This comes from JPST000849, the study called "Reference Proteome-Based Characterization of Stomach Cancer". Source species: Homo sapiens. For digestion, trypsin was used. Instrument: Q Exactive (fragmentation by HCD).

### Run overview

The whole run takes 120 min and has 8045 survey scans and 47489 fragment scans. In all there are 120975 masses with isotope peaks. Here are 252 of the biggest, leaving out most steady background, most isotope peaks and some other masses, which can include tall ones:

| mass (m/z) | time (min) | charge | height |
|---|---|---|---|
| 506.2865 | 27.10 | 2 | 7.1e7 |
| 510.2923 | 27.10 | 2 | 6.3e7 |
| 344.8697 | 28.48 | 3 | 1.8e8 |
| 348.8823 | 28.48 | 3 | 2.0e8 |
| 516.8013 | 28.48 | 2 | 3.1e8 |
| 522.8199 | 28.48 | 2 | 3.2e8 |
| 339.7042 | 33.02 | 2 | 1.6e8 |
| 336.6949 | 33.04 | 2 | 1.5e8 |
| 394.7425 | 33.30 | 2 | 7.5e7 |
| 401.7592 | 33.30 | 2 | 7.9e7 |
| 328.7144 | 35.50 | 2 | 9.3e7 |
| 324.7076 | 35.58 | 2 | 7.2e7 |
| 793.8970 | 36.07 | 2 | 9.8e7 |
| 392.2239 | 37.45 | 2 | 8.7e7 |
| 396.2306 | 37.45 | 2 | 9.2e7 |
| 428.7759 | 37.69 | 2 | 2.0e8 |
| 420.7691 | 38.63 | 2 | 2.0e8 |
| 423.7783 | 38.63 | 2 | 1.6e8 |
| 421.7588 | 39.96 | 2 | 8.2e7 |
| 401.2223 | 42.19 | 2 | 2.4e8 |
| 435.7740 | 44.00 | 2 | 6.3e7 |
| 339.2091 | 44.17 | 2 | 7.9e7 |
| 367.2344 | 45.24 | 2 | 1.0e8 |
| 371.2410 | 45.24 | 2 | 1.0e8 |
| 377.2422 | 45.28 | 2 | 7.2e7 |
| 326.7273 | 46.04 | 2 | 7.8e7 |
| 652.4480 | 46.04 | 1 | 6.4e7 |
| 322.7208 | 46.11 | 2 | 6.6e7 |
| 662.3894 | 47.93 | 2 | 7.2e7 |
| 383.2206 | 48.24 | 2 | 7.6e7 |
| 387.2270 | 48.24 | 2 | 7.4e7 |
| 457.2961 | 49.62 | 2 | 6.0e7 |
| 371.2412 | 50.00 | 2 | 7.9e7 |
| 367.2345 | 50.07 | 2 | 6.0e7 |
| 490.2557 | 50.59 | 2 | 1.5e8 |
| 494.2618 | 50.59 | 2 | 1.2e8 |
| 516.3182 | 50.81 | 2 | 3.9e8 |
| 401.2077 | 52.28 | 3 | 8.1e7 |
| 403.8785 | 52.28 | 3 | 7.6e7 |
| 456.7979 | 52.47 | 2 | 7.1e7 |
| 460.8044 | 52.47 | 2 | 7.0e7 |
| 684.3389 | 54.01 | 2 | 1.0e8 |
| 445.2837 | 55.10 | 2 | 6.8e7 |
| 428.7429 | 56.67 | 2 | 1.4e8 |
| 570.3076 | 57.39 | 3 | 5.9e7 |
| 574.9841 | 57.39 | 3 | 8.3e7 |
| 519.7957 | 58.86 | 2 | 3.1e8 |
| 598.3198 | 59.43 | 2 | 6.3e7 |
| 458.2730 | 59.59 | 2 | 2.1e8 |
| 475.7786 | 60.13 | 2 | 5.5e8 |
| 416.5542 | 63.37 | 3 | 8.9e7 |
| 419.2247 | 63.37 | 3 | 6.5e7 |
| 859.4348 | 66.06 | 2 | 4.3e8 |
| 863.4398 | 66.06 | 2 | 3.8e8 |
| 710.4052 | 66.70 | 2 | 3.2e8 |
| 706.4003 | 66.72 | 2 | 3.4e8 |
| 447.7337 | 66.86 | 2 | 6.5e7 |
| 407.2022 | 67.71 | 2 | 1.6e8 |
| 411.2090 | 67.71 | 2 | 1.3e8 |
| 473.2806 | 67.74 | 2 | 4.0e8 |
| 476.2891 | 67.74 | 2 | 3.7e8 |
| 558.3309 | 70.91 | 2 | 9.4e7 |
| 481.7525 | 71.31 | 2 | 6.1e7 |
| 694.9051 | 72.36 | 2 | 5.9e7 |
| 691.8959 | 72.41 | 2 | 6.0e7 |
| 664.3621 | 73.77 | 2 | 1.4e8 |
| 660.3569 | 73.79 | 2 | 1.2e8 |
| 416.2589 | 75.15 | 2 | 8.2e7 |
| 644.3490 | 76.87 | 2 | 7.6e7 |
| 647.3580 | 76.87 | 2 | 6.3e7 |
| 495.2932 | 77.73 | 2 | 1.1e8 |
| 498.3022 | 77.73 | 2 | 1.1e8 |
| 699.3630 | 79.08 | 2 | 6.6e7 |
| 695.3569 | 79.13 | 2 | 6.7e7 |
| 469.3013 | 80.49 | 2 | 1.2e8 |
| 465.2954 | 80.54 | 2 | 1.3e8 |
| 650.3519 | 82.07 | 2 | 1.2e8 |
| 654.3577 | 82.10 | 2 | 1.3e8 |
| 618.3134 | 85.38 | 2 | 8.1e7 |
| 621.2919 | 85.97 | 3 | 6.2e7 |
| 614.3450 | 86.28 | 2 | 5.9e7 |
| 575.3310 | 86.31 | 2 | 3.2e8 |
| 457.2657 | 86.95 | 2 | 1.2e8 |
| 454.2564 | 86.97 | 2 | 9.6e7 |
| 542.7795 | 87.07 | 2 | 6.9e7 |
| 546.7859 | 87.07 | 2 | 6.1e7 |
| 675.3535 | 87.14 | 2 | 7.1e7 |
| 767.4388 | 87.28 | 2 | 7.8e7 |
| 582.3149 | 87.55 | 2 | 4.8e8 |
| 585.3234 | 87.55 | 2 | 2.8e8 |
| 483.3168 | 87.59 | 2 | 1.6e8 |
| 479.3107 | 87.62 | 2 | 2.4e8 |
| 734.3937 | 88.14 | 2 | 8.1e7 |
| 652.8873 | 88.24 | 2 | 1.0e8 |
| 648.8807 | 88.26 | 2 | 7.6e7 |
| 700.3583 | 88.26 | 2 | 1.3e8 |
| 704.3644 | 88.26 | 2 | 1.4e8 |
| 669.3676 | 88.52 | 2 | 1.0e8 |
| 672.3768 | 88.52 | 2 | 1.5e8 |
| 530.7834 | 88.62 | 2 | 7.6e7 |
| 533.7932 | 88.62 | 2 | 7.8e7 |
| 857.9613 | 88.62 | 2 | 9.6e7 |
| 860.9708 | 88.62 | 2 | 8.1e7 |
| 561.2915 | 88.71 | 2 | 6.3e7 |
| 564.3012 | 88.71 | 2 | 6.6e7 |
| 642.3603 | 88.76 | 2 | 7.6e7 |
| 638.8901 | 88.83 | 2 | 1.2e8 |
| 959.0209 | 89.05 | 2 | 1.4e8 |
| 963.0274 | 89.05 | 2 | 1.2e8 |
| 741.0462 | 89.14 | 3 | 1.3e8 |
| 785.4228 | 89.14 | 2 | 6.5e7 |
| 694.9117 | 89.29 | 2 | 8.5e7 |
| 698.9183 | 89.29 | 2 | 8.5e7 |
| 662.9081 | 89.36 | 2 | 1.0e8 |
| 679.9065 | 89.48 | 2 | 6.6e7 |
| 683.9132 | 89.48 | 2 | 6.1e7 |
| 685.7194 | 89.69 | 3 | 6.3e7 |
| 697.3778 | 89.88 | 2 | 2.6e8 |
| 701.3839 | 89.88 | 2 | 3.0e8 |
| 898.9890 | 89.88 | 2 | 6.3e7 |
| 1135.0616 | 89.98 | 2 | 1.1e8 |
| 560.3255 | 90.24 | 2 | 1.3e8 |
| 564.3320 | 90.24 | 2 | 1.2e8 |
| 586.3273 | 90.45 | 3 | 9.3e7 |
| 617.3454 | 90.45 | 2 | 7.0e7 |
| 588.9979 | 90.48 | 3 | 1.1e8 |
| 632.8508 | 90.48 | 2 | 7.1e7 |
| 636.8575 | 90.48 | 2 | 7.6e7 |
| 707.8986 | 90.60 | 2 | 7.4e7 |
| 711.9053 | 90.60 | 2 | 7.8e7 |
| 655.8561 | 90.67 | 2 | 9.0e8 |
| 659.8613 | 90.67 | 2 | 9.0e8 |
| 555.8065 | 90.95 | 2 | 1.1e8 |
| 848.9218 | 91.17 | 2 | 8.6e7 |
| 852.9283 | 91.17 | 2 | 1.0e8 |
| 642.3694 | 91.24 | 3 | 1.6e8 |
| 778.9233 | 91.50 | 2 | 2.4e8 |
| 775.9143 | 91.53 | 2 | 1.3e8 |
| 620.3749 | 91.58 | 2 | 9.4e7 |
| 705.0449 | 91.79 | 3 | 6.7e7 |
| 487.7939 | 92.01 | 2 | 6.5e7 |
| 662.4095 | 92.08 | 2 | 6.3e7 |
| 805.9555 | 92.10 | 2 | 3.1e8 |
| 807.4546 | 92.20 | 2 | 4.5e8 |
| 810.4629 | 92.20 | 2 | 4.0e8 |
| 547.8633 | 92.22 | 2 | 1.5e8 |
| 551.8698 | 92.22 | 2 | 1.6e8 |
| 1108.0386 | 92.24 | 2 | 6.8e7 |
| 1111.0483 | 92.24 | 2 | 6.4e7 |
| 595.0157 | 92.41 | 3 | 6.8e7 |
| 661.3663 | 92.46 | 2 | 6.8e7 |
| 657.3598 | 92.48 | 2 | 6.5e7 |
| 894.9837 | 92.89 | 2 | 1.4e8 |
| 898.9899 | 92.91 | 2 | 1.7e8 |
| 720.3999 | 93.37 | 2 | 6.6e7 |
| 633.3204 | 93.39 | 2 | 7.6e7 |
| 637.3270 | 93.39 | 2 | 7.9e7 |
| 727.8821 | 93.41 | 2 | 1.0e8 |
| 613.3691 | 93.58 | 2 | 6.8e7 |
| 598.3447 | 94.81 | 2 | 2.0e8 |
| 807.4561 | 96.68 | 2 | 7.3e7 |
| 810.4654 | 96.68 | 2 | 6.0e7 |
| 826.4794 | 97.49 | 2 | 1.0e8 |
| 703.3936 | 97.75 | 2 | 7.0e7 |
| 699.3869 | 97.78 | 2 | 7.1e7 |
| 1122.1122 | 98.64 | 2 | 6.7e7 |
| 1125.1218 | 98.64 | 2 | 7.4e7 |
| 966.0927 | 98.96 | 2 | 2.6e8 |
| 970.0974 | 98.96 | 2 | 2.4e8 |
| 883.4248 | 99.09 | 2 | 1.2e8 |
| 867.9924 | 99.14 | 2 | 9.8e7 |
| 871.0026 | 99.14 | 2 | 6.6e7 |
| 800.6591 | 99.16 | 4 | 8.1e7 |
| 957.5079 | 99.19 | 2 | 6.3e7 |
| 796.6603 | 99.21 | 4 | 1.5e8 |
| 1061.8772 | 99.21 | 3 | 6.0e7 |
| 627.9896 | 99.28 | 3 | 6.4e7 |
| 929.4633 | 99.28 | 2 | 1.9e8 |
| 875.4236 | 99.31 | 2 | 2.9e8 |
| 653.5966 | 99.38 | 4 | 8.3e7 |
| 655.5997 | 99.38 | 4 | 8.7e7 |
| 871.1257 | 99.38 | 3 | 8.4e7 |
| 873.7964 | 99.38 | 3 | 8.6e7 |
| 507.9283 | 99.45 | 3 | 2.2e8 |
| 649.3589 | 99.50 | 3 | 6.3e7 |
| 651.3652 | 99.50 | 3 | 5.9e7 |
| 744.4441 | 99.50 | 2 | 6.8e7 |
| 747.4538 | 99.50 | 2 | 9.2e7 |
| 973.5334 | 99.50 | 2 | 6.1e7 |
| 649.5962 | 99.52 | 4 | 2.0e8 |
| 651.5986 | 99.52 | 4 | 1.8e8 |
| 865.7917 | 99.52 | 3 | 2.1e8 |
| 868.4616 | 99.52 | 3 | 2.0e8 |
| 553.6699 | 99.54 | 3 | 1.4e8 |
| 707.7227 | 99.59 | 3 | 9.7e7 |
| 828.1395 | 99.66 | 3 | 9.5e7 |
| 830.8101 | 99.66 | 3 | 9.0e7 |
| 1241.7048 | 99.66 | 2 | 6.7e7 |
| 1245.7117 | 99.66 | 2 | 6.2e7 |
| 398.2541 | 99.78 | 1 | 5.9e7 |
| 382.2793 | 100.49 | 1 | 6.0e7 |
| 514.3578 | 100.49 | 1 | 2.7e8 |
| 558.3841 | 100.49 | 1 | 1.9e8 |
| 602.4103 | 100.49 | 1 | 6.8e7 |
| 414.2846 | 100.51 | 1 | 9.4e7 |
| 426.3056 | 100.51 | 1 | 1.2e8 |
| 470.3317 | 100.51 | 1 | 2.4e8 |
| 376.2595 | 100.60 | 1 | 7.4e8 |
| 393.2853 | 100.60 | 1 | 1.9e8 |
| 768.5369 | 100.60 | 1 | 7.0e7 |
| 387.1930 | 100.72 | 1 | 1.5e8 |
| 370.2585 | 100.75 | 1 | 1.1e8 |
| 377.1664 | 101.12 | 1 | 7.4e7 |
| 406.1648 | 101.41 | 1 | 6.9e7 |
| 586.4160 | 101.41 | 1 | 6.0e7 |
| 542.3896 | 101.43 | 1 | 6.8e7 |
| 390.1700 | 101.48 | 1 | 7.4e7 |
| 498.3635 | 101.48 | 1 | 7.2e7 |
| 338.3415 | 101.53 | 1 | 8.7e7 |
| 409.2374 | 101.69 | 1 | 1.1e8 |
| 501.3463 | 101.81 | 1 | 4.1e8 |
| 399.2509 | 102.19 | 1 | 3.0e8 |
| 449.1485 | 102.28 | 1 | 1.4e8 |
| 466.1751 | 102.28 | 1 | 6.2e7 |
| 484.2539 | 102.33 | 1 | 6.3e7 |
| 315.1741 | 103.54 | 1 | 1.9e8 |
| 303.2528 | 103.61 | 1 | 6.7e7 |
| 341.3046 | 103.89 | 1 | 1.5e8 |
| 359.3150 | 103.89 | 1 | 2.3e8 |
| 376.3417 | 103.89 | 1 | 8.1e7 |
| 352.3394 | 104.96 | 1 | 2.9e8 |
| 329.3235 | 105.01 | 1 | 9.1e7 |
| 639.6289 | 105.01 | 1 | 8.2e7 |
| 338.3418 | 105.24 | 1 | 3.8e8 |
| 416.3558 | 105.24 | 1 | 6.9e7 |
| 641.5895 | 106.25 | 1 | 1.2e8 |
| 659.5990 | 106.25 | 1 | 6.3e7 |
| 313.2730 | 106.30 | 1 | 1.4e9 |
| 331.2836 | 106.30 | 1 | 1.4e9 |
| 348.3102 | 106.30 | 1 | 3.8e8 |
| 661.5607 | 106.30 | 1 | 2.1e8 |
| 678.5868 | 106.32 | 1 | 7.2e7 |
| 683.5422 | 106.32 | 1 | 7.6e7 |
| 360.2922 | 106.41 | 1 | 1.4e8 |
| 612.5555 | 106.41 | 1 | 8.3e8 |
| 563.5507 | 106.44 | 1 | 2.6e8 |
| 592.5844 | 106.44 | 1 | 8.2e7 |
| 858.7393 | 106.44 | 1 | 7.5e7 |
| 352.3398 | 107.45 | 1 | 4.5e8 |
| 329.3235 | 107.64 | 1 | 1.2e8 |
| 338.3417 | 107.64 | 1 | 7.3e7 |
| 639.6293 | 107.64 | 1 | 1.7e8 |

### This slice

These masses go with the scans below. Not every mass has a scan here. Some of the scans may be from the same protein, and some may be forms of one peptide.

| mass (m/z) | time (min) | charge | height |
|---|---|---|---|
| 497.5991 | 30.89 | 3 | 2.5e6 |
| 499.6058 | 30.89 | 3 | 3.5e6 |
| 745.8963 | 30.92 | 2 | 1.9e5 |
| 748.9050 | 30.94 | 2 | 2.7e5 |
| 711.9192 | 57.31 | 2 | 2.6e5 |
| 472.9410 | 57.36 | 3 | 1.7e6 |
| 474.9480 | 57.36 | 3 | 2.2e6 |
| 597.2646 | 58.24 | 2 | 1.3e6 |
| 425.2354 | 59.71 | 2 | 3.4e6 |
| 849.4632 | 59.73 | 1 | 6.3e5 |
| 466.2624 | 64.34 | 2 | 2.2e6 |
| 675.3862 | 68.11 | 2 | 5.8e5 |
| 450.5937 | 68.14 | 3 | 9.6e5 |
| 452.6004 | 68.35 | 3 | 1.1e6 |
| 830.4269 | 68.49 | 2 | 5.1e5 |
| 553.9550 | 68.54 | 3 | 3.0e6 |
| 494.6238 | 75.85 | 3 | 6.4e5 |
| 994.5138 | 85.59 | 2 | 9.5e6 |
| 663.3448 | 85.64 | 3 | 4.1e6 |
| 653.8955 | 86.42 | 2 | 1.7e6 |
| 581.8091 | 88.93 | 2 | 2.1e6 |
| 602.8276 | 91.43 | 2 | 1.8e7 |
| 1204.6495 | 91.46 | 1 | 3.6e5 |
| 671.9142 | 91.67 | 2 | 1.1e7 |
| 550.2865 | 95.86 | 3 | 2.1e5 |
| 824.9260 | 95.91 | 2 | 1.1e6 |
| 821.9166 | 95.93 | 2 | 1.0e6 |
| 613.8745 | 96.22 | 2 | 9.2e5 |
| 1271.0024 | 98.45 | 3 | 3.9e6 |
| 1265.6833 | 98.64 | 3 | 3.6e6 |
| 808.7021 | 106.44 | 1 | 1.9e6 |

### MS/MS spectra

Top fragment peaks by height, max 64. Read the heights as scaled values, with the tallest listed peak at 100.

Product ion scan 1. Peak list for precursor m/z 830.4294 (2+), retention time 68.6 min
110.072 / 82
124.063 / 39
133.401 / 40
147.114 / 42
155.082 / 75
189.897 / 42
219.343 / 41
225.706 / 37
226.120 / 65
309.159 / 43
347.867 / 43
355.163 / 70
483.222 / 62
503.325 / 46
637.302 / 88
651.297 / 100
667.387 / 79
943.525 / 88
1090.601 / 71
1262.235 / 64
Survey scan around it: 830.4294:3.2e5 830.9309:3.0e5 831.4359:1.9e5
Peak identities: 147.114 (y1), 667.387 (y6), 943.525 (y8), 1090.601 (y9), 155.082 (b2), 226.120 (b3), 355.163 (b4), 483.222 (b5), 651.297 (b12++), 110.072 (imm(H))
Leading candidate: PGAEQSFLYGNHVLK
Certainty: very strong
Other contenders: none close
Source protein: 60S ribosome subunit biogenesis protein NIP7 homolog (NIP7, Q9Y221)

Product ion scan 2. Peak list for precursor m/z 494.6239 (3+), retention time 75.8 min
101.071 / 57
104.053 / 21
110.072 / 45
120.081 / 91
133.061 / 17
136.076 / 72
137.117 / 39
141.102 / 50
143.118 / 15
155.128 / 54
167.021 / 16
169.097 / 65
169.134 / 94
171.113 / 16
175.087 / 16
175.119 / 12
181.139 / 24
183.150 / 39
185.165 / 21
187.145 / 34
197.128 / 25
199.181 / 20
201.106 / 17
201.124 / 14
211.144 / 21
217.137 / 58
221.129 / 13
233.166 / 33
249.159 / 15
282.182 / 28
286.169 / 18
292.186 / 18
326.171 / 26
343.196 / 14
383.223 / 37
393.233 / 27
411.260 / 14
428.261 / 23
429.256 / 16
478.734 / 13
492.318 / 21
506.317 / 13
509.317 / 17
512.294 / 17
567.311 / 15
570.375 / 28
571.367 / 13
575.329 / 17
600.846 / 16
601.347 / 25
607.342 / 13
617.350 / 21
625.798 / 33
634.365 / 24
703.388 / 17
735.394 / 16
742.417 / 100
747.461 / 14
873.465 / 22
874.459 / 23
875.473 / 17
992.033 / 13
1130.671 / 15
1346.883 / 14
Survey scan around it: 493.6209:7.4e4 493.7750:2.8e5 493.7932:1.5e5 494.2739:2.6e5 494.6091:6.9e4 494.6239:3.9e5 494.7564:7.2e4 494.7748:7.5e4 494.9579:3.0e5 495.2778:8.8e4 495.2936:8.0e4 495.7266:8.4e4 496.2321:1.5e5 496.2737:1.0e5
Peak identities: 155.128 (y1), 292.186 (y2), 393.233 (y3), 506.317 (y4), 747.461 (y6), 600.846 (y10++), 169.097 (b2), 282.182 (b3), 492.318 (b5), 607.342 (b6), 735.394 (b7), 137.117 (y1-H2O), 617.350 (y5-NH3), 429.256 (y7-H2O++), 141.102 (a2), 326.171 (internal PLD), 343.196 (internal QIT), 567.311 (internal PLDQL), 101.071 (imm(Q)), 110.072 (imm(H))
Leading candidate: PALPLDQLQITHK(+8)
Certainty: very strong
Other contenders: none close
Source protein: Activating signal cointegrator 1 complex subunit 2 (ASCC2, Q9H1I8)

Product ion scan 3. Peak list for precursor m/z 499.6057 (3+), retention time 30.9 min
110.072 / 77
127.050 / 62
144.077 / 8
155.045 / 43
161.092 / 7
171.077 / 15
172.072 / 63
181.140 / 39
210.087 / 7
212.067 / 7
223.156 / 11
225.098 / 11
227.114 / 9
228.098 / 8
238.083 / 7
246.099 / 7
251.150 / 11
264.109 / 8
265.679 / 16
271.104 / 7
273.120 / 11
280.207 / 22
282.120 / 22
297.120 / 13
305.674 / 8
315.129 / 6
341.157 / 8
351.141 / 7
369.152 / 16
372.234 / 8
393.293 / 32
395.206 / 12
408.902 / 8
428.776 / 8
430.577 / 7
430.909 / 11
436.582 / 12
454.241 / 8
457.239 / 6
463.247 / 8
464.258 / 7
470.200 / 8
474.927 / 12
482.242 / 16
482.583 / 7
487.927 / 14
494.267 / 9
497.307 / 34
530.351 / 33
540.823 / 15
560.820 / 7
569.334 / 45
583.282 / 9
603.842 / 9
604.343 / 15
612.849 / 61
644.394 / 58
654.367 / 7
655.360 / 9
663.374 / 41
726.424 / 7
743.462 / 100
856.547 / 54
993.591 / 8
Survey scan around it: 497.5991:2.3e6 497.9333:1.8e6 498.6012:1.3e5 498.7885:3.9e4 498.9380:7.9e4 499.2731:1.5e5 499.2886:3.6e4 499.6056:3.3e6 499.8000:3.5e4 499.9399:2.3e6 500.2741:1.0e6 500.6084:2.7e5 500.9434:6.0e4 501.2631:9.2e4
Peak identities: 181.140 (y1), 280.207 (y2), 393.293 (y3), 530.351 (y4), 265.679 (y4++), 644.394 (y5), 743.462 (y6), 372.234 (y6++), 856.547 (y7), 428.776 (y7++), 497.307 (y8++), 540.823 (y9++), 569.334 (y10++), 612.849 (y11++), 408.902 (y11+++), 663.374 (y12++), 172.072 (b2), 273.120 (b3), 560.820 (y10-NH3++), 603.842 (y11-H2O++), 654.367 (y12-H2O++), 155.045 (b2-NH3), 144.077 (a2), 223.156 (internal HI-CO), 225.098 (internal SH), 251.150 (internal HI), 264.109 (internal GSH-H2O), 282.120 (internal GSH), 369.152 (internal SGSH), 395.206 (internal GSHI), 110.072 (imm(H))
Leading candidate: GNTSGSHIVNHLVR(+6)
Certainty: very strong
Other contenders: none close
Source protein: Regulator of nonsense transcripts 1 (UPF1, Q92900)

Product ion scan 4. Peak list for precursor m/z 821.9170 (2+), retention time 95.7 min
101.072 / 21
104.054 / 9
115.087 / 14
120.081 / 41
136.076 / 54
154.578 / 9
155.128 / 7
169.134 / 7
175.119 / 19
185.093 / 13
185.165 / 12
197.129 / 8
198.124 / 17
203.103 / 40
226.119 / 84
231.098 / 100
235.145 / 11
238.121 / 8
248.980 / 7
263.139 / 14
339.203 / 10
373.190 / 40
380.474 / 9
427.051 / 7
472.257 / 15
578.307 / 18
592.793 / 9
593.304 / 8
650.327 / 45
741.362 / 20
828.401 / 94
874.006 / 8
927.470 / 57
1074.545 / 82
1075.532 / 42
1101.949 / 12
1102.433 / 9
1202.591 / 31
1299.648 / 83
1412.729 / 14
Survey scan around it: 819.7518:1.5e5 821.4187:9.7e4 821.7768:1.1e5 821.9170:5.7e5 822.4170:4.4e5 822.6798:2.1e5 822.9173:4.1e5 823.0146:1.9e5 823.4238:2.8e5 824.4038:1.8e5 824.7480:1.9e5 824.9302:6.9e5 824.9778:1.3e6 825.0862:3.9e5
Peak identities: 175.119 (y1), 578.307 (y4), 741.362 (y5), 828.401 (y6), 927.470 (y7), 1074.545 (y8), 1202.591 (y9), 1299.648 (y10), 650.327 (y10++), 1412.729 (y11), 231.098 (b2), 592.793 (y9-H2O++), 203.103 (a2), 198.124 (internal PQ-CO), 226.119 (internal PQ), 339.203 (internal LPQ), 373.190 (internal PQF), 472.257 (internal PQFV), 101.072 (imm(Q)), 120.081 (imm(F)), 136.076 (imm(Y))
Leading candidate: TELPQFVSYFQQR
Certainty: very strong
Other contenders: none close
Source protein: Tubulin--tyrosine ligase-like protein 12 (TTLL12, Q14166)

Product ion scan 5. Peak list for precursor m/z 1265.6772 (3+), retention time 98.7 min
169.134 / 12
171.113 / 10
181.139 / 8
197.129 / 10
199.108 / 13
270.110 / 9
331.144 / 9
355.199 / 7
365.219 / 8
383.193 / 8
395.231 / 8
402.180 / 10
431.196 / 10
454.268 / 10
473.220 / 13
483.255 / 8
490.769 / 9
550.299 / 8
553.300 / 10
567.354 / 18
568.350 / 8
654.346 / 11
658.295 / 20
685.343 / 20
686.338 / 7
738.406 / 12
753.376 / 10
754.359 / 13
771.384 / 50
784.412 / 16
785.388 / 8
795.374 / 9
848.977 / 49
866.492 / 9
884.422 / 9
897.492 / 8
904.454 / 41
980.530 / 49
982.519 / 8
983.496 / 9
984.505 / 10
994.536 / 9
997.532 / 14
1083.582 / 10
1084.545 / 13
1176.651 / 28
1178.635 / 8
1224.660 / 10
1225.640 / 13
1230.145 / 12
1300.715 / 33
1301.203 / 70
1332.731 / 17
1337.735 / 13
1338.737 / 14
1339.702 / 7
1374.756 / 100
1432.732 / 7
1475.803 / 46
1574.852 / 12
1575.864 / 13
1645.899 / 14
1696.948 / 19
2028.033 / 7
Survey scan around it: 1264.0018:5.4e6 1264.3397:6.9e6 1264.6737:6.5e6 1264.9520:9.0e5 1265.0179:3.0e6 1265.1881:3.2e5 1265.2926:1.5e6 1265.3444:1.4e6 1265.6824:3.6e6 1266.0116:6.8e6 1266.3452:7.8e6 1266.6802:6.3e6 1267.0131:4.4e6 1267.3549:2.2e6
Peak identities: 181.139 (y1), 685.343 (y6), 784.412 (y7), 980.530 (y9), 490.769 (y9++), 1176.651 (y11), 1374.756 (y13), 1475.803 (y14), 738.406 (y14++), 1574.852 (y15), 1645.899 (y16), 331.144 (b3), 402.180 (b4), 473.220 (b5), 658.295 (b7), 771.384 (b8), 1337.735 (b14), 753.376 (b8-H2O), 754.359 (b8-NH3), 169.134 (internal PV-CO), 171.113 (internal GL), 197.129 (internal PV), 199.108 (internal PT), 270.110 (internal PDG), 383.193 (internal PDGL), 395.231 (internal PTPV), 431.196 (internal PTMT), 454.268 (internal PATAL), 553.300 (internal PDGLAV), 567.354 (internal PATALL), 1338.737 (b14 M+1), 1575.864 (y15 M+1)
Leading candidate: AMQAAGQIPATALLPTMTPDGLAVTPTPVPVVGSQMTR(+6)
Certainty: strong
Other contenders: none close
Source protein: Splicing factor U2AF 65 kDa subunit (U2AF2, P26368)

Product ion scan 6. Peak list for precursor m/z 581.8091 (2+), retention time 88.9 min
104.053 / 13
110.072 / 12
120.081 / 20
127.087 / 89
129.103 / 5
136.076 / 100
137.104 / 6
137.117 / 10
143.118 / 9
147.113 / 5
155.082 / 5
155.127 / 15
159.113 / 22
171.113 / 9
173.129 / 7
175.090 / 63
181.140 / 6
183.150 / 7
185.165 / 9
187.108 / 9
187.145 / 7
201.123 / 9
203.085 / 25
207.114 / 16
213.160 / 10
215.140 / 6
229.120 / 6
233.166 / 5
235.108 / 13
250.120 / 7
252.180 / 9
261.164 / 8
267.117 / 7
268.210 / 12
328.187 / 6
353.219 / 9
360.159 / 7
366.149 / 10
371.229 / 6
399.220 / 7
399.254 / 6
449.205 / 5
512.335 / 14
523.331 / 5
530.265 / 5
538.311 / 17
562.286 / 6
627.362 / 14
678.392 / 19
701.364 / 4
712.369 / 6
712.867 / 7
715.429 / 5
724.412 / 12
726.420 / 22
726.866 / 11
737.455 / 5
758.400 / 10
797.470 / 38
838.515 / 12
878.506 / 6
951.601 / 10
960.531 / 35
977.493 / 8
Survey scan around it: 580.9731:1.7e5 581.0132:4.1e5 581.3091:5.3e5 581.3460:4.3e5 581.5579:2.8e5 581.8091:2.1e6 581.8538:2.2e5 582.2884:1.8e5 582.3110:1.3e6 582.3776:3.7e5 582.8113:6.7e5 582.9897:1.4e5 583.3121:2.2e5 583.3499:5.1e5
Peak identities: 155.127 (y1), 268.210 (y2), 399.254 (y3), 512.335 (y4), 627.362 (y5), 797.470 (y7), 960.531 (y8), 203.085 (b2), 366.149 (b3), 137.117 (y1-H2O), 175.090 (a2), 143.118 (internal AV-CO), 171.113 (internal AV), 201.123 (internal DL-CO), 207.114 (internal YA-CO), 229.120 (internal DL), 235.108 (internal YA), 328.187 (internal VDL), 360.159 (internal DLM), 449.205 (internal YAVD), 104.053 (imm(M)), 136.076 (imm(Y))
Leading candidate: AMYAVDLMLK(+8)
Certainty: very strong
Other contenders: none close
Source protein: Tubulin--tyrosine ligase-like protein 12 (TTLL12, Q14166)

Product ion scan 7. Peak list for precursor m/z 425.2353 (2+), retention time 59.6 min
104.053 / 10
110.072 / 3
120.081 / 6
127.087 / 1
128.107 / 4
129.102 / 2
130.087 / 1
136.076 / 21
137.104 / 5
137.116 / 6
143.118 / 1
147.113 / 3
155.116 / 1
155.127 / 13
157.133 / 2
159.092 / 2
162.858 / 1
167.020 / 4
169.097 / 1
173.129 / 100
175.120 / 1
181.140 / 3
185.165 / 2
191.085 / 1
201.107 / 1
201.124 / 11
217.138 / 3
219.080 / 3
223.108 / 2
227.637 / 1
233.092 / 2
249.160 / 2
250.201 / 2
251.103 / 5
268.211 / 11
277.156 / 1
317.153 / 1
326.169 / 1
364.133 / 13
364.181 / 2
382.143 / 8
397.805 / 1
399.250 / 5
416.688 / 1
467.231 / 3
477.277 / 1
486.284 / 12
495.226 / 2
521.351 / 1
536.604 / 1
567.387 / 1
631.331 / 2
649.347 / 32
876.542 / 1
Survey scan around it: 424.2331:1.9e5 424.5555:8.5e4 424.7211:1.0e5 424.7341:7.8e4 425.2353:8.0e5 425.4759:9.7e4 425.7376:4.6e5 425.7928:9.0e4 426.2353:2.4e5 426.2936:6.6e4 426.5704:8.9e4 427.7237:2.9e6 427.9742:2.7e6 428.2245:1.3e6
Peak identities: 155.127 (y1), 268.211 (y2), 399.250 (y3), 486.284 (y4), 649.347 (y5), 201.124 (b2), 364.181 (b3), 137.116 (y1-H2O), 250.201 (y2-H2O), 631.331 (y5-H2O), 173.129 (a2), 191.085 (internal SM-CO), 219.080 (internal SM), 223.108 (internal YS-CO), 233.092 (internal YS-H2O), 249.160 (internal LY-CO), 251.103 (internal YS), 277.156 (internal LY), 364.133 (internal YSM-H2O), 382.143 (internal YSM), 495.226 (internal LYSM), 104.053 (imm(M)), 136.076 (imm(Y))
Leading candidate: SLYSMIK(+8)
Certainty: very strong
Other contenders: none close
Source protein: Annexin A6 (ANXA6, P08133) (or a close relative)

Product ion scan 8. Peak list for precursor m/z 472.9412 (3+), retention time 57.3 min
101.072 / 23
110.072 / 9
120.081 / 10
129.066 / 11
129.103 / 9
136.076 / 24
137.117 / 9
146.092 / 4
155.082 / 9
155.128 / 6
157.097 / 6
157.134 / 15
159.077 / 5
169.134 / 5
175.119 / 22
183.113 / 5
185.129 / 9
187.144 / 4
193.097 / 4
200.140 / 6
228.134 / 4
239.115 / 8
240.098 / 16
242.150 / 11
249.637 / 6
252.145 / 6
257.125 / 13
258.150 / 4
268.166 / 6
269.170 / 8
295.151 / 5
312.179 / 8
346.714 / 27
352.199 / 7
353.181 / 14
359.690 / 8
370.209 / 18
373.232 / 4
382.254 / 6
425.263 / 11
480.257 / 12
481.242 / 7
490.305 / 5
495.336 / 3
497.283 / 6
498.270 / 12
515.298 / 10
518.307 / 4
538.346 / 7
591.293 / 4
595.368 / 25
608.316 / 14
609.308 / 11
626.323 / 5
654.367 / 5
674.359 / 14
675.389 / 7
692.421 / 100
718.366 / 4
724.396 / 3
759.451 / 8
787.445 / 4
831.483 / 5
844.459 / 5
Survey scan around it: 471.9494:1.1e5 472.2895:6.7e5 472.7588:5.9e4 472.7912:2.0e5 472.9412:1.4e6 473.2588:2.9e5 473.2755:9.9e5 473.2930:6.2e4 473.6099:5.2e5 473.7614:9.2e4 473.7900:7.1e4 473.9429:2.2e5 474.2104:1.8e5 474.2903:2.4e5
Peak identities: 175.119 (y1), 312.179 (y2), 425.263 (y3), 538.346 (y4), 595.368 (y5), 692.421 (y6), 346.714 (y6++), 257.125 (b2), 370.209 (b3), 498.270 (b4), 626.323 (b5), 295.151 (y2-NH3), 675.389 (y6-NH3), 239.115 (b2-H2O), 240.098 (b2-NH3), 352.199 (b3-H2O), 353.181 (b3-NH3), 480.257 (b4-H2O), 481.242 (b4-NH3), 608.316 (b5-H2O), 101.072 (a1), 155.082 (internal PG), 200.140 (internal QV-CO), 228.134 (internal QV), 242.150 (internal QL), 268.166 (internal PGL), 518.307 (internal PGLLH), 110.072 (imm(H))
Leading candidate: QQLQQVPGLLHR
Certainty: very strong
Other contenders: none close
Source protein: Tubulin--tyrosine ligase-like protein 12 (TTLL12, Q14166)

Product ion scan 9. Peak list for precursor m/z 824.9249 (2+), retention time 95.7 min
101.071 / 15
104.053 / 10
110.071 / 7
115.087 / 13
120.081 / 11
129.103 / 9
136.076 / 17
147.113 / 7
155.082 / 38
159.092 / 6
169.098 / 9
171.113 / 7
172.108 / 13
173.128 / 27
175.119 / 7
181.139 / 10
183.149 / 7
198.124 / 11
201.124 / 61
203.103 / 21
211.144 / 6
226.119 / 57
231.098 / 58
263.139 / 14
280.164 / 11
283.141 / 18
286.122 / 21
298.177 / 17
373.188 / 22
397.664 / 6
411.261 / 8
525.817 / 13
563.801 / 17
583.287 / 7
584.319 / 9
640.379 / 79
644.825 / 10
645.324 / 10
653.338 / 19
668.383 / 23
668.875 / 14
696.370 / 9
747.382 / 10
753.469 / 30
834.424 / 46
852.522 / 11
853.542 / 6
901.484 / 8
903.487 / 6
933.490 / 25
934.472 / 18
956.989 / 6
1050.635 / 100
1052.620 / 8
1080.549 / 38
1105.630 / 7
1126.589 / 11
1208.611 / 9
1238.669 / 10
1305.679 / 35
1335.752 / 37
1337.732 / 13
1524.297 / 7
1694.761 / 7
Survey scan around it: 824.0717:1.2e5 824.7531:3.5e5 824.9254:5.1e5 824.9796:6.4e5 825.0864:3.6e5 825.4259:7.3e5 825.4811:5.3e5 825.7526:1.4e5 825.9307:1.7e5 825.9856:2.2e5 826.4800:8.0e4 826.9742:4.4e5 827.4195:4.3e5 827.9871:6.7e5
Against scan 4, the neutral mass is about 6.02 Da heavier. The peaks in common include that scan's b2. Moved by the same mass: scan 4's y1 to 181.139, y4 to 584.319, y5 to 747.382, y6 to 834.424, y7 to 933.490.
Peak identities: 181.139 (y1), 584.319 (y4), 747.382 (y5), 834.424 (y6), 933.490 (y7), 1080.549 (y8), 1208.611 (y9), 1305.679 (y10), 653.338 (y10++), 231.098 (b2), 644.825 (y10-NH3++), 203.103 (a2), 373.188 (internal PQF), 101.071 (imm(Q)), 120.081 (imm(F)), 136.076 (imm(Y)), 645.324 (y10-NH3++ M+1)
Leading candidate: TELPQFVSYFQQR(+6)
Certainty: very strong
Other contenders: none close
Source protein: Tubulin--tyrosine ligase-like protein 12 (TTLL12, Q14166)

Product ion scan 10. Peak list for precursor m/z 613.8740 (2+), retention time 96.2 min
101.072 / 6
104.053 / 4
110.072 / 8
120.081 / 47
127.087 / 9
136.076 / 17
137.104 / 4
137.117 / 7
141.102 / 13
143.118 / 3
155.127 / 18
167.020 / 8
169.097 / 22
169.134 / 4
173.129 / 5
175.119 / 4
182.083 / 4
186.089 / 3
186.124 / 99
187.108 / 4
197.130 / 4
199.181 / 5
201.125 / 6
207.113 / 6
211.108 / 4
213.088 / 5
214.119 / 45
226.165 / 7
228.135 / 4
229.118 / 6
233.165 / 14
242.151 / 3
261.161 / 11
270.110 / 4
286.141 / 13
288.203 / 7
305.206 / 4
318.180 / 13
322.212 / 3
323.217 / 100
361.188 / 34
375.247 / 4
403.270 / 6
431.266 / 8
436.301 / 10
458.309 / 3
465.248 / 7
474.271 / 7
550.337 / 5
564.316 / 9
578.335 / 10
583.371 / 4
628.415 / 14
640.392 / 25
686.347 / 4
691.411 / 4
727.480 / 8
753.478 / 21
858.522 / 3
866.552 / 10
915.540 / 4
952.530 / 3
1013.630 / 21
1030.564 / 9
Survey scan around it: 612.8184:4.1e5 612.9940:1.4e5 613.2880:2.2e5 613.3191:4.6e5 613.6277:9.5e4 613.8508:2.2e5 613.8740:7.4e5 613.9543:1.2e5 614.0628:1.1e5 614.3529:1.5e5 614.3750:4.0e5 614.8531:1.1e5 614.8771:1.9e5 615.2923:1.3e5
Peak identities: 155.127 (y1), 226.165 (y2), 323.217 (y3), 436.301 (y4), 583.371 (y5), 640.392 (y6), 753.478 (y7), 1013.630 (y9), 214.119 (b2), 361.188 (b3), 474.271 (b4), 137.117 (y1-H2O), 305.206 (y3-H2O), 186.124 (a2), 141.102 (internal PA-CO), 169.097 (internal PA), 233.165 (internal FL-CO), 261.161 (internal FL), 318.180 (internal LGF), 431.266 (internal FLLG), 120.081 (imm(F))
Leading candidate: NVFLLGFIPAK(+8)
Certainty: very strong
Other contenders: none close
Source protein: Regulator of nonsense transcripts 1 (UPF1, Q92900)

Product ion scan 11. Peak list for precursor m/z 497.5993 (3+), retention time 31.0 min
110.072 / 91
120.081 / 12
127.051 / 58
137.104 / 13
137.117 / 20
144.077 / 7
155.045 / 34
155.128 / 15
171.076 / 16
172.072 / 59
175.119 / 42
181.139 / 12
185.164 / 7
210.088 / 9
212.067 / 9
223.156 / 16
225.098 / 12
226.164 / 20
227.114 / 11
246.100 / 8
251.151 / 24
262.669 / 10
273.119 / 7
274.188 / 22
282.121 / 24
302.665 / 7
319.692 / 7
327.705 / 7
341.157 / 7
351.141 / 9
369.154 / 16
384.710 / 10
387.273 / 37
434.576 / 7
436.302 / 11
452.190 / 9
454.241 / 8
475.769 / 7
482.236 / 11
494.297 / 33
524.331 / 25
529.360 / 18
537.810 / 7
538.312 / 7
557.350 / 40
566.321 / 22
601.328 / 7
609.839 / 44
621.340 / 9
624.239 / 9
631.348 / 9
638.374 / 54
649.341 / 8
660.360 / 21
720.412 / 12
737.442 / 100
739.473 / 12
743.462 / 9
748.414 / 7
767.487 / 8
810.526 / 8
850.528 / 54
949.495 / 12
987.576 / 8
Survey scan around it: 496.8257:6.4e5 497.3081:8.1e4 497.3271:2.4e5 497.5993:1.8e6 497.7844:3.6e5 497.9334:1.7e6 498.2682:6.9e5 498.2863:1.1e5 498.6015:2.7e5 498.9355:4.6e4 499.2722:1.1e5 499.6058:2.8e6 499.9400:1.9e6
Against scan 3, the neutral mass is about 6.02 Da lighter. Shared peaks include scan 3's b2 and b3. Moved by the same mass, divided by the ion's charge: that scan's y1 to 175.119, y2 to 274.188, y3 to 387.273, y4 to 524.331, y4++ to 262.669.
Peak identities: 175.119 (y1), 274.188 (y2), 387.273 (y3), 524.331 (y4), 262.669 (y4++), 638.374 (y5), 319.692 (y5++), 737.442 (y6), 850.528 (y7), 494.297 (y8++), 537.810 (y9++), 566.321 (y10++), 609.839 (y11++), 660.360 (y12++), 172.072 (b2), 273.119 (b3), 720.412 (y6-NH3), 601.328 (y11-NH3++), 155.045 (b2-NH3), 624.239 (b7-NH3), 144.077 (a2), 223.156 (internal HI-CO), 225.098 (internal SH), 251.151 (internal HI), 282.121 (internal GSH), 369.154 (internal SGSH), 110.072 (imm(H)), 538.312 (y9++ M+1)
Leading candidate: GNTSGSHIVNHLVR
Certainty: very strong
Other contenders: none close
Source protein: Regulator of nonsense transcripts 1 (UPF1, Q92900)

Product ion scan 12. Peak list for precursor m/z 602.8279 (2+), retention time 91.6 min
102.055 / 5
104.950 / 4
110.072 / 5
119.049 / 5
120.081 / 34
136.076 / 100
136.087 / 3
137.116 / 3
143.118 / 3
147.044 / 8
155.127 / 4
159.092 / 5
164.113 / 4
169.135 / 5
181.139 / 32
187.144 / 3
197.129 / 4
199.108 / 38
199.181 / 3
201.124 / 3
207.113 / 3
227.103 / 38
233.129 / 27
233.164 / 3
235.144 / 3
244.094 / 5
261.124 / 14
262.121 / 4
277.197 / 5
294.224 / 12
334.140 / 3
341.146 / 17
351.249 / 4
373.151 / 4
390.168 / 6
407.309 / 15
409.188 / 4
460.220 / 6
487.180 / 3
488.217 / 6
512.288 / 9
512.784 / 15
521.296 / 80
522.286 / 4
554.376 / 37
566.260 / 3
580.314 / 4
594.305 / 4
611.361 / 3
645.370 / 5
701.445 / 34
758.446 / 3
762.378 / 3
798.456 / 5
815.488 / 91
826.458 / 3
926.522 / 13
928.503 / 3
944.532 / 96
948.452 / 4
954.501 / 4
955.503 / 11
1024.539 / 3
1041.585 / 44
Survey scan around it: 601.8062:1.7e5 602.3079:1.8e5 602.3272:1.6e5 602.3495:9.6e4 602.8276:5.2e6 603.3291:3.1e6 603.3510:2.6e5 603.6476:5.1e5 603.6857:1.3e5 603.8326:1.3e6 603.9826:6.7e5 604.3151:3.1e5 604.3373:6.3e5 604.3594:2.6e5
Peak identities: 181.139 (y1), 294.224 (y2), 407.309 (y3), 554.376 (y4), 701.445 (y5), 815.488 (y6), 944.532 (y7), 1041.585 (y8), 521.296 (y8++), 261.124 (b2), 390.168 (b3), 164.113 (y1-NH3), 277.197 (y2-NH3), 798.456 (y6-NH3), 926.522 (y7-H2O), 512.288 (y8-H2O++), 512.784 (y8-NH3++), 487.180 (b4-NH3), 233.129 (a2), 199.108 (internal PE-CO), 227.103 (internal PE), 244.094 (internal EN), 262.121 (internal NF), 341.146 (internal PEN), 409.188 (internal NFF), 488.217 (internal PENF), 102.055 (imm(E)), 120.081 (imm(F)), 136.076 (imm(Y))
Leading candidate: YPENFFLLR(+6)
Certainty: very strong
Other contenders: none close
Source protein: Serine/threonine-protein phosphatase PP1-alpha catalytic subunit (PPP1CA, P62136) (or a close relative)

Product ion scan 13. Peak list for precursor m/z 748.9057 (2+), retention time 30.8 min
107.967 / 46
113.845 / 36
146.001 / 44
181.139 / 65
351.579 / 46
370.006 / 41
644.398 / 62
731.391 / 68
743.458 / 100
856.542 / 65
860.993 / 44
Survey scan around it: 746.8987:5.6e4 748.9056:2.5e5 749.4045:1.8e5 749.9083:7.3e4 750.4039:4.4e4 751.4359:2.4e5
The same neutral mass as scan 3, at another charge and at about the same time. The peaks in common include scan 3's y1, y5, y6 and y7.
Peak identities: 181.139 (y1), 644.398 (y5), 743.458 (y6), 856.542 (y7)
Leading candidate: GNTSGSHIVNHLVR(+6)
Certainty: strong
Other contenders: none close
Source protein: Regulator of nonsense transcripts 1 (UPF1, Q92900)

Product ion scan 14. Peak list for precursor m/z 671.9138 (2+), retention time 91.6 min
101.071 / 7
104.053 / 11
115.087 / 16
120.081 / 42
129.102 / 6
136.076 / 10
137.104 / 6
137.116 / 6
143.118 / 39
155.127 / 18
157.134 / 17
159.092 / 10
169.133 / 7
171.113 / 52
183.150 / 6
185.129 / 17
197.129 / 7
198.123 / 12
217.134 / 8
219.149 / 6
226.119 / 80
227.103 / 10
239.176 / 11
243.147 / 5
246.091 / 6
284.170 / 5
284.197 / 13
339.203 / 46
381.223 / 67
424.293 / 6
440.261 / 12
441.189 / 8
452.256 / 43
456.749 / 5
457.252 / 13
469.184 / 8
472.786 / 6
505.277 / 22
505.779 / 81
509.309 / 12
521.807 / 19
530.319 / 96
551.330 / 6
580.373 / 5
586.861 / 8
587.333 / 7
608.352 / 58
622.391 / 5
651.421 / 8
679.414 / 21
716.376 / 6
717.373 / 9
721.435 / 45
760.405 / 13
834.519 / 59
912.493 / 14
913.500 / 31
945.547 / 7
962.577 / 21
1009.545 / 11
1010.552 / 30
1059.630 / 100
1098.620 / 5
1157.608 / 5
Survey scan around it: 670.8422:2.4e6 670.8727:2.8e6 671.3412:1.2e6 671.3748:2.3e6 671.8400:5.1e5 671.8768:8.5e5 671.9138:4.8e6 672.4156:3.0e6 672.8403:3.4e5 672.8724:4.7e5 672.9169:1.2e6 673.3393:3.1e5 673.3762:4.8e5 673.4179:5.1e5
Peak identities: 155.127 (y1), 284.170 (y2), 381.223 (y3), 452.256 (y4), 551.330 (y5), 608.352 (y6), 721.435 (y7), 834.519 (y8), 962.577 (y9), 1059.630 (y10), 530.319 (y10++), 586.861 (y11++), 171.113 (b2), 284.197 (b3), 509.309 (b5), 622.391 (b6), 137.116 (y1-H2O), 945.547 (y9-NH3), 472.786 (y9-H2O++), 521.807 (y10-NH3++), 143.118 (a2), 198.123 (internal PQ-CO), 226.119 (internal PQ), 227.103 (internal PE), 339.203 (internal IPQ), 101.071 (imm(Q))
Leading candidate: GLIPQLIGVAPEK(+8)
Certainty: weak
Other contenders: GLLPQLLGVAPEK(+8) [weak]
Source protein: Electrogenic aspartate/glutamate antiporter SLC25A12, mitochondrial (SLC25A12, O75746) (or a close relative)

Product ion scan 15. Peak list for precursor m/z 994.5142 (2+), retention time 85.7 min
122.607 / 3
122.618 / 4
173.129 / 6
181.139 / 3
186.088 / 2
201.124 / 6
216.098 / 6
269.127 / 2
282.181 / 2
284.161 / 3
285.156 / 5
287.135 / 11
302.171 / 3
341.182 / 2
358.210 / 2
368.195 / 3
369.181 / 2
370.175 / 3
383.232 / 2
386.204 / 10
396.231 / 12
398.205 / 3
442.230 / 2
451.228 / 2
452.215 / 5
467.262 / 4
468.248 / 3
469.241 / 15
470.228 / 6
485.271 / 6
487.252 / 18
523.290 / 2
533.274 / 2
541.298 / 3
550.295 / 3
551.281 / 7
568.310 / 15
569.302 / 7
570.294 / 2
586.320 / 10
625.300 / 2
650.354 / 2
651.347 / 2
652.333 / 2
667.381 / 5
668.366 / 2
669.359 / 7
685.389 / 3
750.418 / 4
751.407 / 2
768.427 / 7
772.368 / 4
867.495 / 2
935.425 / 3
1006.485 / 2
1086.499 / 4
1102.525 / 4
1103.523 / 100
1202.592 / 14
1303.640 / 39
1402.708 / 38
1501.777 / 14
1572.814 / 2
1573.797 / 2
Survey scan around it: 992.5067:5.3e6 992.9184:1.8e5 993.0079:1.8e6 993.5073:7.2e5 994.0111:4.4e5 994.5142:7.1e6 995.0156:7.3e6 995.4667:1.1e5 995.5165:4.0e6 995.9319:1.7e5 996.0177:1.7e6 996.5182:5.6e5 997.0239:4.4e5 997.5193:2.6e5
Peak identities: 181.139 (y1), 396.231 (y3), 625.300 (y5), 772.368 (y6), 935.425 (y7), 1103.523 (y9), 1202.592 (y10), 1303.640 (y11), 1402.708 (y12), 1501.777 (y13), 1572.814 (y14), 201.124 (b2), 302.171 (b3), 487.252 (b5), 586.320 (b6), 685.389 (b7), 1086.499 (y9-NH3), 284.161 (b3-H2O), 398.205 (b4-H2O), 469.241 (b5-H2O), 470.228 (b5-NH3), 568.310 (b6-H2O), 667.381 (b7-H2O), 668.366 (b7-NH3), 768.427 (b8-H2O), 867.495 (b9-H2O), 173.129 (a2), 186.088 (internal NA), 216.098 (internal TN), 269.127 (internal TNA-H2O), 285.156 (internal NAV), 287.135 (internal TNA), 386.204 (internal VTNA)
Leading candidate: TVTNAVVTVPAYFNDSQR(+6)
Certainty: very strong
Other contenders: none close
Source protein: Heat shock cognate 71 kDa protein (HSPA8, P11142)

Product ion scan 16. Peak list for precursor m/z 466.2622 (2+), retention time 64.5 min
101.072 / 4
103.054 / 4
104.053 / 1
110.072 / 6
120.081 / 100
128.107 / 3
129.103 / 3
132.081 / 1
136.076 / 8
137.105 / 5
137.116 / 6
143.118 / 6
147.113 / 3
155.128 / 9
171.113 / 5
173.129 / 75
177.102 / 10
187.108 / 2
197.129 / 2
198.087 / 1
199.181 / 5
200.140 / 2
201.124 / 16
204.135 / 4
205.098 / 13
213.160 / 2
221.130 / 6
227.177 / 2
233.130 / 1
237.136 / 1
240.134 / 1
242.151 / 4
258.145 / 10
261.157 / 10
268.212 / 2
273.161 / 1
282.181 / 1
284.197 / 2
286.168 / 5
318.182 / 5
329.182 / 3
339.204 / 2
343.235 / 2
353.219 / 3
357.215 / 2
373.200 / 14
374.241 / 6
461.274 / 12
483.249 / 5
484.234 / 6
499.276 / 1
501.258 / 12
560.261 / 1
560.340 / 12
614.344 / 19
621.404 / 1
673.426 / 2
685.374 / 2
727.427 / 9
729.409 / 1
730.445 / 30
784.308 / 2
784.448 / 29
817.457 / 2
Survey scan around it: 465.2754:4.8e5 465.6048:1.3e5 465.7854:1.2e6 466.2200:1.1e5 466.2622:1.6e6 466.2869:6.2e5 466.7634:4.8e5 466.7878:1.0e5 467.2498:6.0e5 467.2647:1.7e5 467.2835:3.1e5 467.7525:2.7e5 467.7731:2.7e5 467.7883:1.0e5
Peak identities: 155.128 (y1), 286.168 (y2), 373.200 (y3), 501.258 (y4), 614.344 (y5), 727.427 (y6), 784.448 (y7), 205.098 (b2), 318.182 (b3), 137.116 (y1-H2O), 483.249 (y4-H2O), 484.234 (y4-NH3), 177.102 (a2), 143.118 (internal GL-CO), 171.113 (internal GL), 199.181 (internal LI-CO), 227.177 (internal LI), 242.151 (internal IQ), 284.197 (internal GLI), 329.182 (internal IQS), 101.072 (imm(Q)), 104.053 (imm(M)), 120.081 (imm(F))
Leading candidate: FGLIQSMK(+8)
Certainty: very strong
Other contenders: none close
Source protein: IST1 homolog (IST1, P53990)

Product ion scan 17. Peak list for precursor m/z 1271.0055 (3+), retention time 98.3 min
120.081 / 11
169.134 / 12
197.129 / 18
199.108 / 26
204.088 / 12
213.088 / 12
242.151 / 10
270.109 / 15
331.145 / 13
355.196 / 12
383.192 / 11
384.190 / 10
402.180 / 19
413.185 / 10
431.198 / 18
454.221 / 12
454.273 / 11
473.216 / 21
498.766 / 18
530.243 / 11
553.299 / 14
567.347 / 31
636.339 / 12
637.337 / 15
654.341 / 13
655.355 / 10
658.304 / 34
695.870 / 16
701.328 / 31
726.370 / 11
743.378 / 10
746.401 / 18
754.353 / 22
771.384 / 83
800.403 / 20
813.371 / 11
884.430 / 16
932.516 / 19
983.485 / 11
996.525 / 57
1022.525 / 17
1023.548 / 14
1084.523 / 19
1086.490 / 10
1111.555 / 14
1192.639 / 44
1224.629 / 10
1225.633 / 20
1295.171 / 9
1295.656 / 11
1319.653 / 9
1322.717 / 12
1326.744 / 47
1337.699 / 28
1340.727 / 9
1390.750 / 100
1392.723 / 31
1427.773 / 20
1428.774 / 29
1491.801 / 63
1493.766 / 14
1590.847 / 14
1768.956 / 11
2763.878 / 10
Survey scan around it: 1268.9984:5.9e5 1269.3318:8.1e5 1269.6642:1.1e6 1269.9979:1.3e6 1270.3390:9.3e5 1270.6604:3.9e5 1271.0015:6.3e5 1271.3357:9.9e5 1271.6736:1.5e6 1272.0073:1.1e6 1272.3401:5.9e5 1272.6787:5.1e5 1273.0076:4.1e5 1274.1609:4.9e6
Against scan 5, this peptide measures about 15.98 Da heavier. The peaks in common include that scan's b3, b4, b5, b7 and b8. Moved by the same mass, divided by the ion's charge: that scan's y6 to 701.328, y7 to 800.403, y9 to 996.525, y9++ to 498.766, y11 to 1192.639.
Peak identities: 701.328 (y6), 800.403 (y7), 996.525 (y9), 498.766 (y9++), 1192.639 (y11), 1390.750 (y13), 695.870 (y13++), 1491.801 (y14), 746.401 (y14++), 1590.847 (y15), 1022.525 (y20++), 331.145 (b3), 402.180 (b4), 473.216 (b5), 530.243 (b6), 658.304 (b7), 771.384 (b8), 1111.555 (b12), 1224.629 (b13), 1337.699 (b14), 637.337 (y6-CH4SO), 1326.744 (y13-CH4SO), 1427.773 (y28-H2O++), 754.353 (b8-NH3), 169.134 (internal PV-CO), 197.129 (internal PV), 199.108 (internal PT), 213.088 (internal PD), 242.151 (internal QI), 270.109 (internal PDG), 383.192 (internal PDGL), 431.198 (internal PTMT), 553.299 (internal PDGLAV), 567.347 (internal PATALL)
Leading candidate: AMQAAGQIPATALLPTMTPDGLAVTPTPVPVVGSQM(ox)TR(+6)
Certainty: strong
Other contenders: none close
Source protein: Splicing factor U2AF 65 kDa subunit (U2AF2, P26368)

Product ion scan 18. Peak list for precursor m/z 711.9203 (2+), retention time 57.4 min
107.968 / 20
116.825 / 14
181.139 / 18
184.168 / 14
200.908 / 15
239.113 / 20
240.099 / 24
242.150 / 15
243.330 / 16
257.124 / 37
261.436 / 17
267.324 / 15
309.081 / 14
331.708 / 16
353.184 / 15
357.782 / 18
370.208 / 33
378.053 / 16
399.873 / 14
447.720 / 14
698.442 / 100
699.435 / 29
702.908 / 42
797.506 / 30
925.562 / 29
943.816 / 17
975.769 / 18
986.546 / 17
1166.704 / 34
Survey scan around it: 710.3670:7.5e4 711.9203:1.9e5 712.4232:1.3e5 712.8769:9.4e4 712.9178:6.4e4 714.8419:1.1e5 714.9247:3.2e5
Against scan 8, this peptide measures about 6.02 Da heavier. Recurring here: that scan's b2 and b3. Moved by the same mass: scan 8's y1 to 181.139, y6 to 698.442.
Peak identities: 181.139 (y1), 698.442 (y6), 797.506 (y7), 925.562 (y8), 1166.704 (y10), 257.124 (b2), 370.208 (b3), 239.113 (b2-H2O), 240.099 (b2-NH3), 353.184 (b3-NH3), 702.908 (prec-H2O++), 242.150 (internal QL)
Leading candidate: QQLQQVPGLLHR(+6)
Certainty: very strong
Other contenders: none close
Source protein: Tubulin--tyrosine ligase-like protein 12 (TTLL12, Q14166)

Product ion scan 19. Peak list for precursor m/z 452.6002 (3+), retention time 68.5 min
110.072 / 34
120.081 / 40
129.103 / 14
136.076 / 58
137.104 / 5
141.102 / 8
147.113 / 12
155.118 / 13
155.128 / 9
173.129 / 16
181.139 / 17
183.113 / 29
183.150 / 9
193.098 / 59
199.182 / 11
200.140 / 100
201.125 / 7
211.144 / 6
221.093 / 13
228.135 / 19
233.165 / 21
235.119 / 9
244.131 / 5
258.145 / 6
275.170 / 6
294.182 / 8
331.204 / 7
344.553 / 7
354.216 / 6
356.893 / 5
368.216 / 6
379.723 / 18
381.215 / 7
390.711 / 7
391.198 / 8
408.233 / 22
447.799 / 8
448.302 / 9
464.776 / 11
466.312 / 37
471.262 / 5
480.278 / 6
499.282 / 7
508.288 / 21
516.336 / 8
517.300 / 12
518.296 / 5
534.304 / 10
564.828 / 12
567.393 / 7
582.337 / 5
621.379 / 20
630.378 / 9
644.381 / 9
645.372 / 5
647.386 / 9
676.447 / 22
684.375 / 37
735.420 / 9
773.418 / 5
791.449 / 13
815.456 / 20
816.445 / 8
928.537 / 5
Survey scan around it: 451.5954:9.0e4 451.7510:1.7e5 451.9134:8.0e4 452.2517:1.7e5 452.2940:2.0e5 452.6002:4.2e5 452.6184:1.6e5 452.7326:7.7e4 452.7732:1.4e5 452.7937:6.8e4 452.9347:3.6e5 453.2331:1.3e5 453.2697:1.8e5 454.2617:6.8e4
Peak identities: 181.139 (y1), 621.379 (y5), 379.723 (y6++), 815.456 (y7), 408.233 (y7++), 928.537 (y8), 464.776 (y8++), 508.288 (y9++), 564.828 (y10++), 228.135 (b2), 735.420 (b7), 368.216 (b7++), 499.282 (y9-H2O++), 200.140 (a2), 258.145 (internal SLG), 110.072 (imm(H))
Leading candidate: NLLSLGHNNIVR(+6)
Certainty: very strong
Other contenders: none close
Source protein: Cleavage stimulation factor subunit 1 (CSTF1, Q05048)

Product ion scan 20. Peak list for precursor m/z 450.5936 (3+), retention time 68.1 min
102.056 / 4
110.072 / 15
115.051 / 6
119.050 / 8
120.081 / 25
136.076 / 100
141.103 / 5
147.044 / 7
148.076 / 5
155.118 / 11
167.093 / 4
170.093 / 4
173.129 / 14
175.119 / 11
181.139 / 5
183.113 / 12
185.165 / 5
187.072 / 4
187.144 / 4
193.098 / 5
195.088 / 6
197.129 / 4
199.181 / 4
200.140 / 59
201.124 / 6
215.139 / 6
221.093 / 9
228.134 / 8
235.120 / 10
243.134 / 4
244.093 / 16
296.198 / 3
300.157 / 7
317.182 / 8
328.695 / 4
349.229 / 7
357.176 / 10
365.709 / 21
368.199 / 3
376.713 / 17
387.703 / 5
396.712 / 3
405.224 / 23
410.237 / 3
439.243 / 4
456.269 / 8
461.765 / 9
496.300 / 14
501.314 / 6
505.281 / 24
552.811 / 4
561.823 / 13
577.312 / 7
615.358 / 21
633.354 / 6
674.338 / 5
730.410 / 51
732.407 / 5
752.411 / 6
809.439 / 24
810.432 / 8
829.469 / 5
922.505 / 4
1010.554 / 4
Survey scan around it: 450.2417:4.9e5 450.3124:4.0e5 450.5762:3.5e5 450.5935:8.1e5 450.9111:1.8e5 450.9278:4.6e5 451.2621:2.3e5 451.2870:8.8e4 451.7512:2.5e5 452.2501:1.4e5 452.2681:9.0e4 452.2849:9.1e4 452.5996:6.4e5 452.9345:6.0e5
Relative to scan 19, the neutral mass is about 6.02 Da lighter. The peaks in common include scan 19's b2. Moved by the same mass, divided by the ion's charge: scan 19's y1 to 175.119, y5 to 615.358, y6++ to 376.713, y7 to 809.439, y7++ to 405.224.
Peak identities: 175.119 (y1), 501.314 (y4), 615.358 (y5), 752.411 (y6), 376.713 (y6++), 809.439 (y7), 405.224 (y7++), 461.765 (y8++), 505.281 (y9++), 561.823 (y10++), 228.134 (b2), 368.199 (y6-NH3++), 396.712 (y7-NH3++), 410.237 (b4-H2O), 200.140 (a2), 110.072 (imm(H))
Leading candidate: NLLSLGHNNIVR
Certainty: very strong
Other contenders: none close
Source protein: Cleavage stimulation factor subunit 1 (CSTF1, Q05048)

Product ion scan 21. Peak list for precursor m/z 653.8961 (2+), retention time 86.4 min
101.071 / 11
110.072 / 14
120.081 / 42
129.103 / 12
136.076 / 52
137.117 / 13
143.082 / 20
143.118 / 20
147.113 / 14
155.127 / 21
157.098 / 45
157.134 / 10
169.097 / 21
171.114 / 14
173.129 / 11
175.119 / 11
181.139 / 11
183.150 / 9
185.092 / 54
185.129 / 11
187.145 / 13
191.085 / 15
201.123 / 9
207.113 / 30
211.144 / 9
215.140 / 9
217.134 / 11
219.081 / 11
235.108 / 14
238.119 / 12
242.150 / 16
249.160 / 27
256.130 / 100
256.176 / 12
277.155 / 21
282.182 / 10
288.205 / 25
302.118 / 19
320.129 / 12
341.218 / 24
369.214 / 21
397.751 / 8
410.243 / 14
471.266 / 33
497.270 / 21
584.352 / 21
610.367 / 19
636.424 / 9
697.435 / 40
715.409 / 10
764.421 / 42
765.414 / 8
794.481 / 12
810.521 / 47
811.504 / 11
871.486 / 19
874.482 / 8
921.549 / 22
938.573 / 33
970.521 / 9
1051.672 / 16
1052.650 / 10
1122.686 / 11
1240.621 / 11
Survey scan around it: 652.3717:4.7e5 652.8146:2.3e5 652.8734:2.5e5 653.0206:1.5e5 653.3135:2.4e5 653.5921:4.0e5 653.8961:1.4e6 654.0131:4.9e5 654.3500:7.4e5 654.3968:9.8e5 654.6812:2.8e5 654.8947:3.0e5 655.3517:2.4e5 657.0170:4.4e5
Peak identities: 155.127 (y1), 256.176 (y2), 471.266 (y4), 584.352 (y5), 697.435 (y6), 810.521 (y7), 938.573 (y8), 1051.672 (y9), 185.092 (b2), 256.130 (b3), 369.214 (b4), 497.270 (b5), 137.117 (y1-H2O), 921.549 (y8-NH3), 238.119 (b3-H2O), 157.098 (a2), 341.218 (a4), 157.134 (internal AL-CO), 169.097 (internal PA), 185.129 (internal AL), 187.145 (internal LT-CO), 215.140 (internal LT), 242.150 (internal LQ), 282.182 (internal PAL), 410.243 (internal PALQ), 101.071 (imm(Q))
Leading candidate: SPALQILLTNTK(+8)
Certainty: very strong
Other contenders: none close
Source protein: Mevalonate kinase (MVK, Q03426)

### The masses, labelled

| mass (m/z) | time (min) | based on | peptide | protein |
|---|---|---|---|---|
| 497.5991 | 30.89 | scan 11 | GNTSGSHIVNHLVR | UPF1 |
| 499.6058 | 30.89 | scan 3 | GNTSGSHIVNHLVR(+6) | UPF1 |
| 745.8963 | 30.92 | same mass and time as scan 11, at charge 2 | GNTSGSHIVNHLVR | UPF1 |
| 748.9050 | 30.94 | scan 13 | GNTSGSHIVNHLVR(+6) | UPF1 |
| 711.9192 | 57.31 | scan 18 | QQLQQVPGLLHR(+6) | TTLL12 |
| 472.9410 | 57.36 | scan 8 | QQLQQVPGLLHR | TTLL12 |
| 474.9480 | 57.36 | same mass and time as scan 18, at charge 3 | QQLQQVPGLLHR(+6) | TTLL12 |
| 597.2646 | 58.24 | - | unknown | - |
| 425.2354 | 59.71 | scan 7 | SLYSMIK(+8) | ANXA6 (or a close relative) |
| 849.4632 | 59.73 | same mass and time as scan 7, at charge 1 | SLYSMIK(+8) | ANXA6 (or a close relative) |
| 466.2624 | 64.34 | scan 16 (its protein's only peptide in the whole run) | FGLIQSMK(+8) | IST1 (rests on one peptide) |
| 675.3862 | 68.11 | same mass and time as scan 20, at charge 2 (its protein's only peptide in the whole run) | NLLSLGHNNIVR | CSTF1 (rests on one peptide) |
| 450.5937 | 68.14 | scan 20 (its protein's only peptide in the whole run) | NLLSLGHNNIVR | CSTF1 (rests on one peptide) |
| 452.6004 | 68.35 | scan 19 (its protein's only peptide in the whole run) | NLLSLGHNNIVR(+6) | CSTF1 (rests on one peptide) |
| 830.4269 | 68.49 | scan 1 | PGAEQSFLYGNHVLK | NIP7 |
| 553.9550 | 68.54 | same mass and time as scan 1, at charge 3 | PGAEQSFLYGNHVLK | NIP7 |
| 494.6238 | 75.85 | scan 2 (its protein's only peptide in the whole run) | PALPLDQLQITHK(+8) | ASCC2 (rests on one peptide) |
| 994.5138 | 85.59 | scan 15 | TVTNAVVTVPAYFNDSQR(+6) | HSPA8 |
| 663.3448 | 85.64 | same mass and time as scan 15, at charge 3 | TVTNAVVTVPAYFNDSQR(+6) | HSPA8 |
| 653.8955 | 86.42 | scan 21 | SPALQILLTNTK(+8) | MVK |
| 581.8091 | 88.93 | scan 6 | AMYAVDLMLK(+8) | TTLL12 |
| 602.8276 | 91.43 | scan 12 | YPENFFLLR(+6) | PPP1CA (or a close relative) |
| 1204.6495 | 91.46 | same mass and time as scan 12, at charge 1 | YPENFFLLR(+6) | PPP1CA (or a close relative) |
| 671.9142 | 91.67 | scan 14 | GLIPQLIGVAPEK(+8) (I or L uncertain) | SLC25A12 (or a close relative) |
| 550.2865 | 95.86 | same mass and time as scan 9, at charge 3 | TELPQFVSYFQQR(+6) | TTLL12 |
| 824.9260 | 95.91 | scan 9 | TELPQFVSYFQQR(+6) | TTLL12 |
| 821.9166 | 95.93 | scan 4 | TELPQFVSYFQQR | TTLL12 |
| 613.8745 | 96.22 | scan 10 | NVFLLGFIPAK(+8) | UPF1 |
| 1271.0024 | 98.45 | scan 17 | AMQAAGQIPATALLPTMTPDGLAVTPTPVPVVGSQM(ox)TR(+6) | U2AF2 |
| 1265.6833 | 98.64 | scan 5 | AMQAAGQIPATALLPTMTPDGLAVTPTPVPVVGSQMTR(+6) | U2AF2 |
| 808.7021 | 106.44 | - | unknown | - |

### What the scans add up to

- Scans 3, 10, 11 and 13: 2 peptides of Regulator of nonsense transcripts 1 (UPF1, Q92900). These scans cover residues 149-162 and 190-200 of its 1129 residues.
- Scans 4, 6, 8, 9 and 18: 3 peptides of Tubulin--tyrosine ligase-like protein 12 (TTLL12, Q14166). These scans cover residues 133-144, 395-407 and 579-588 of its 644 residues.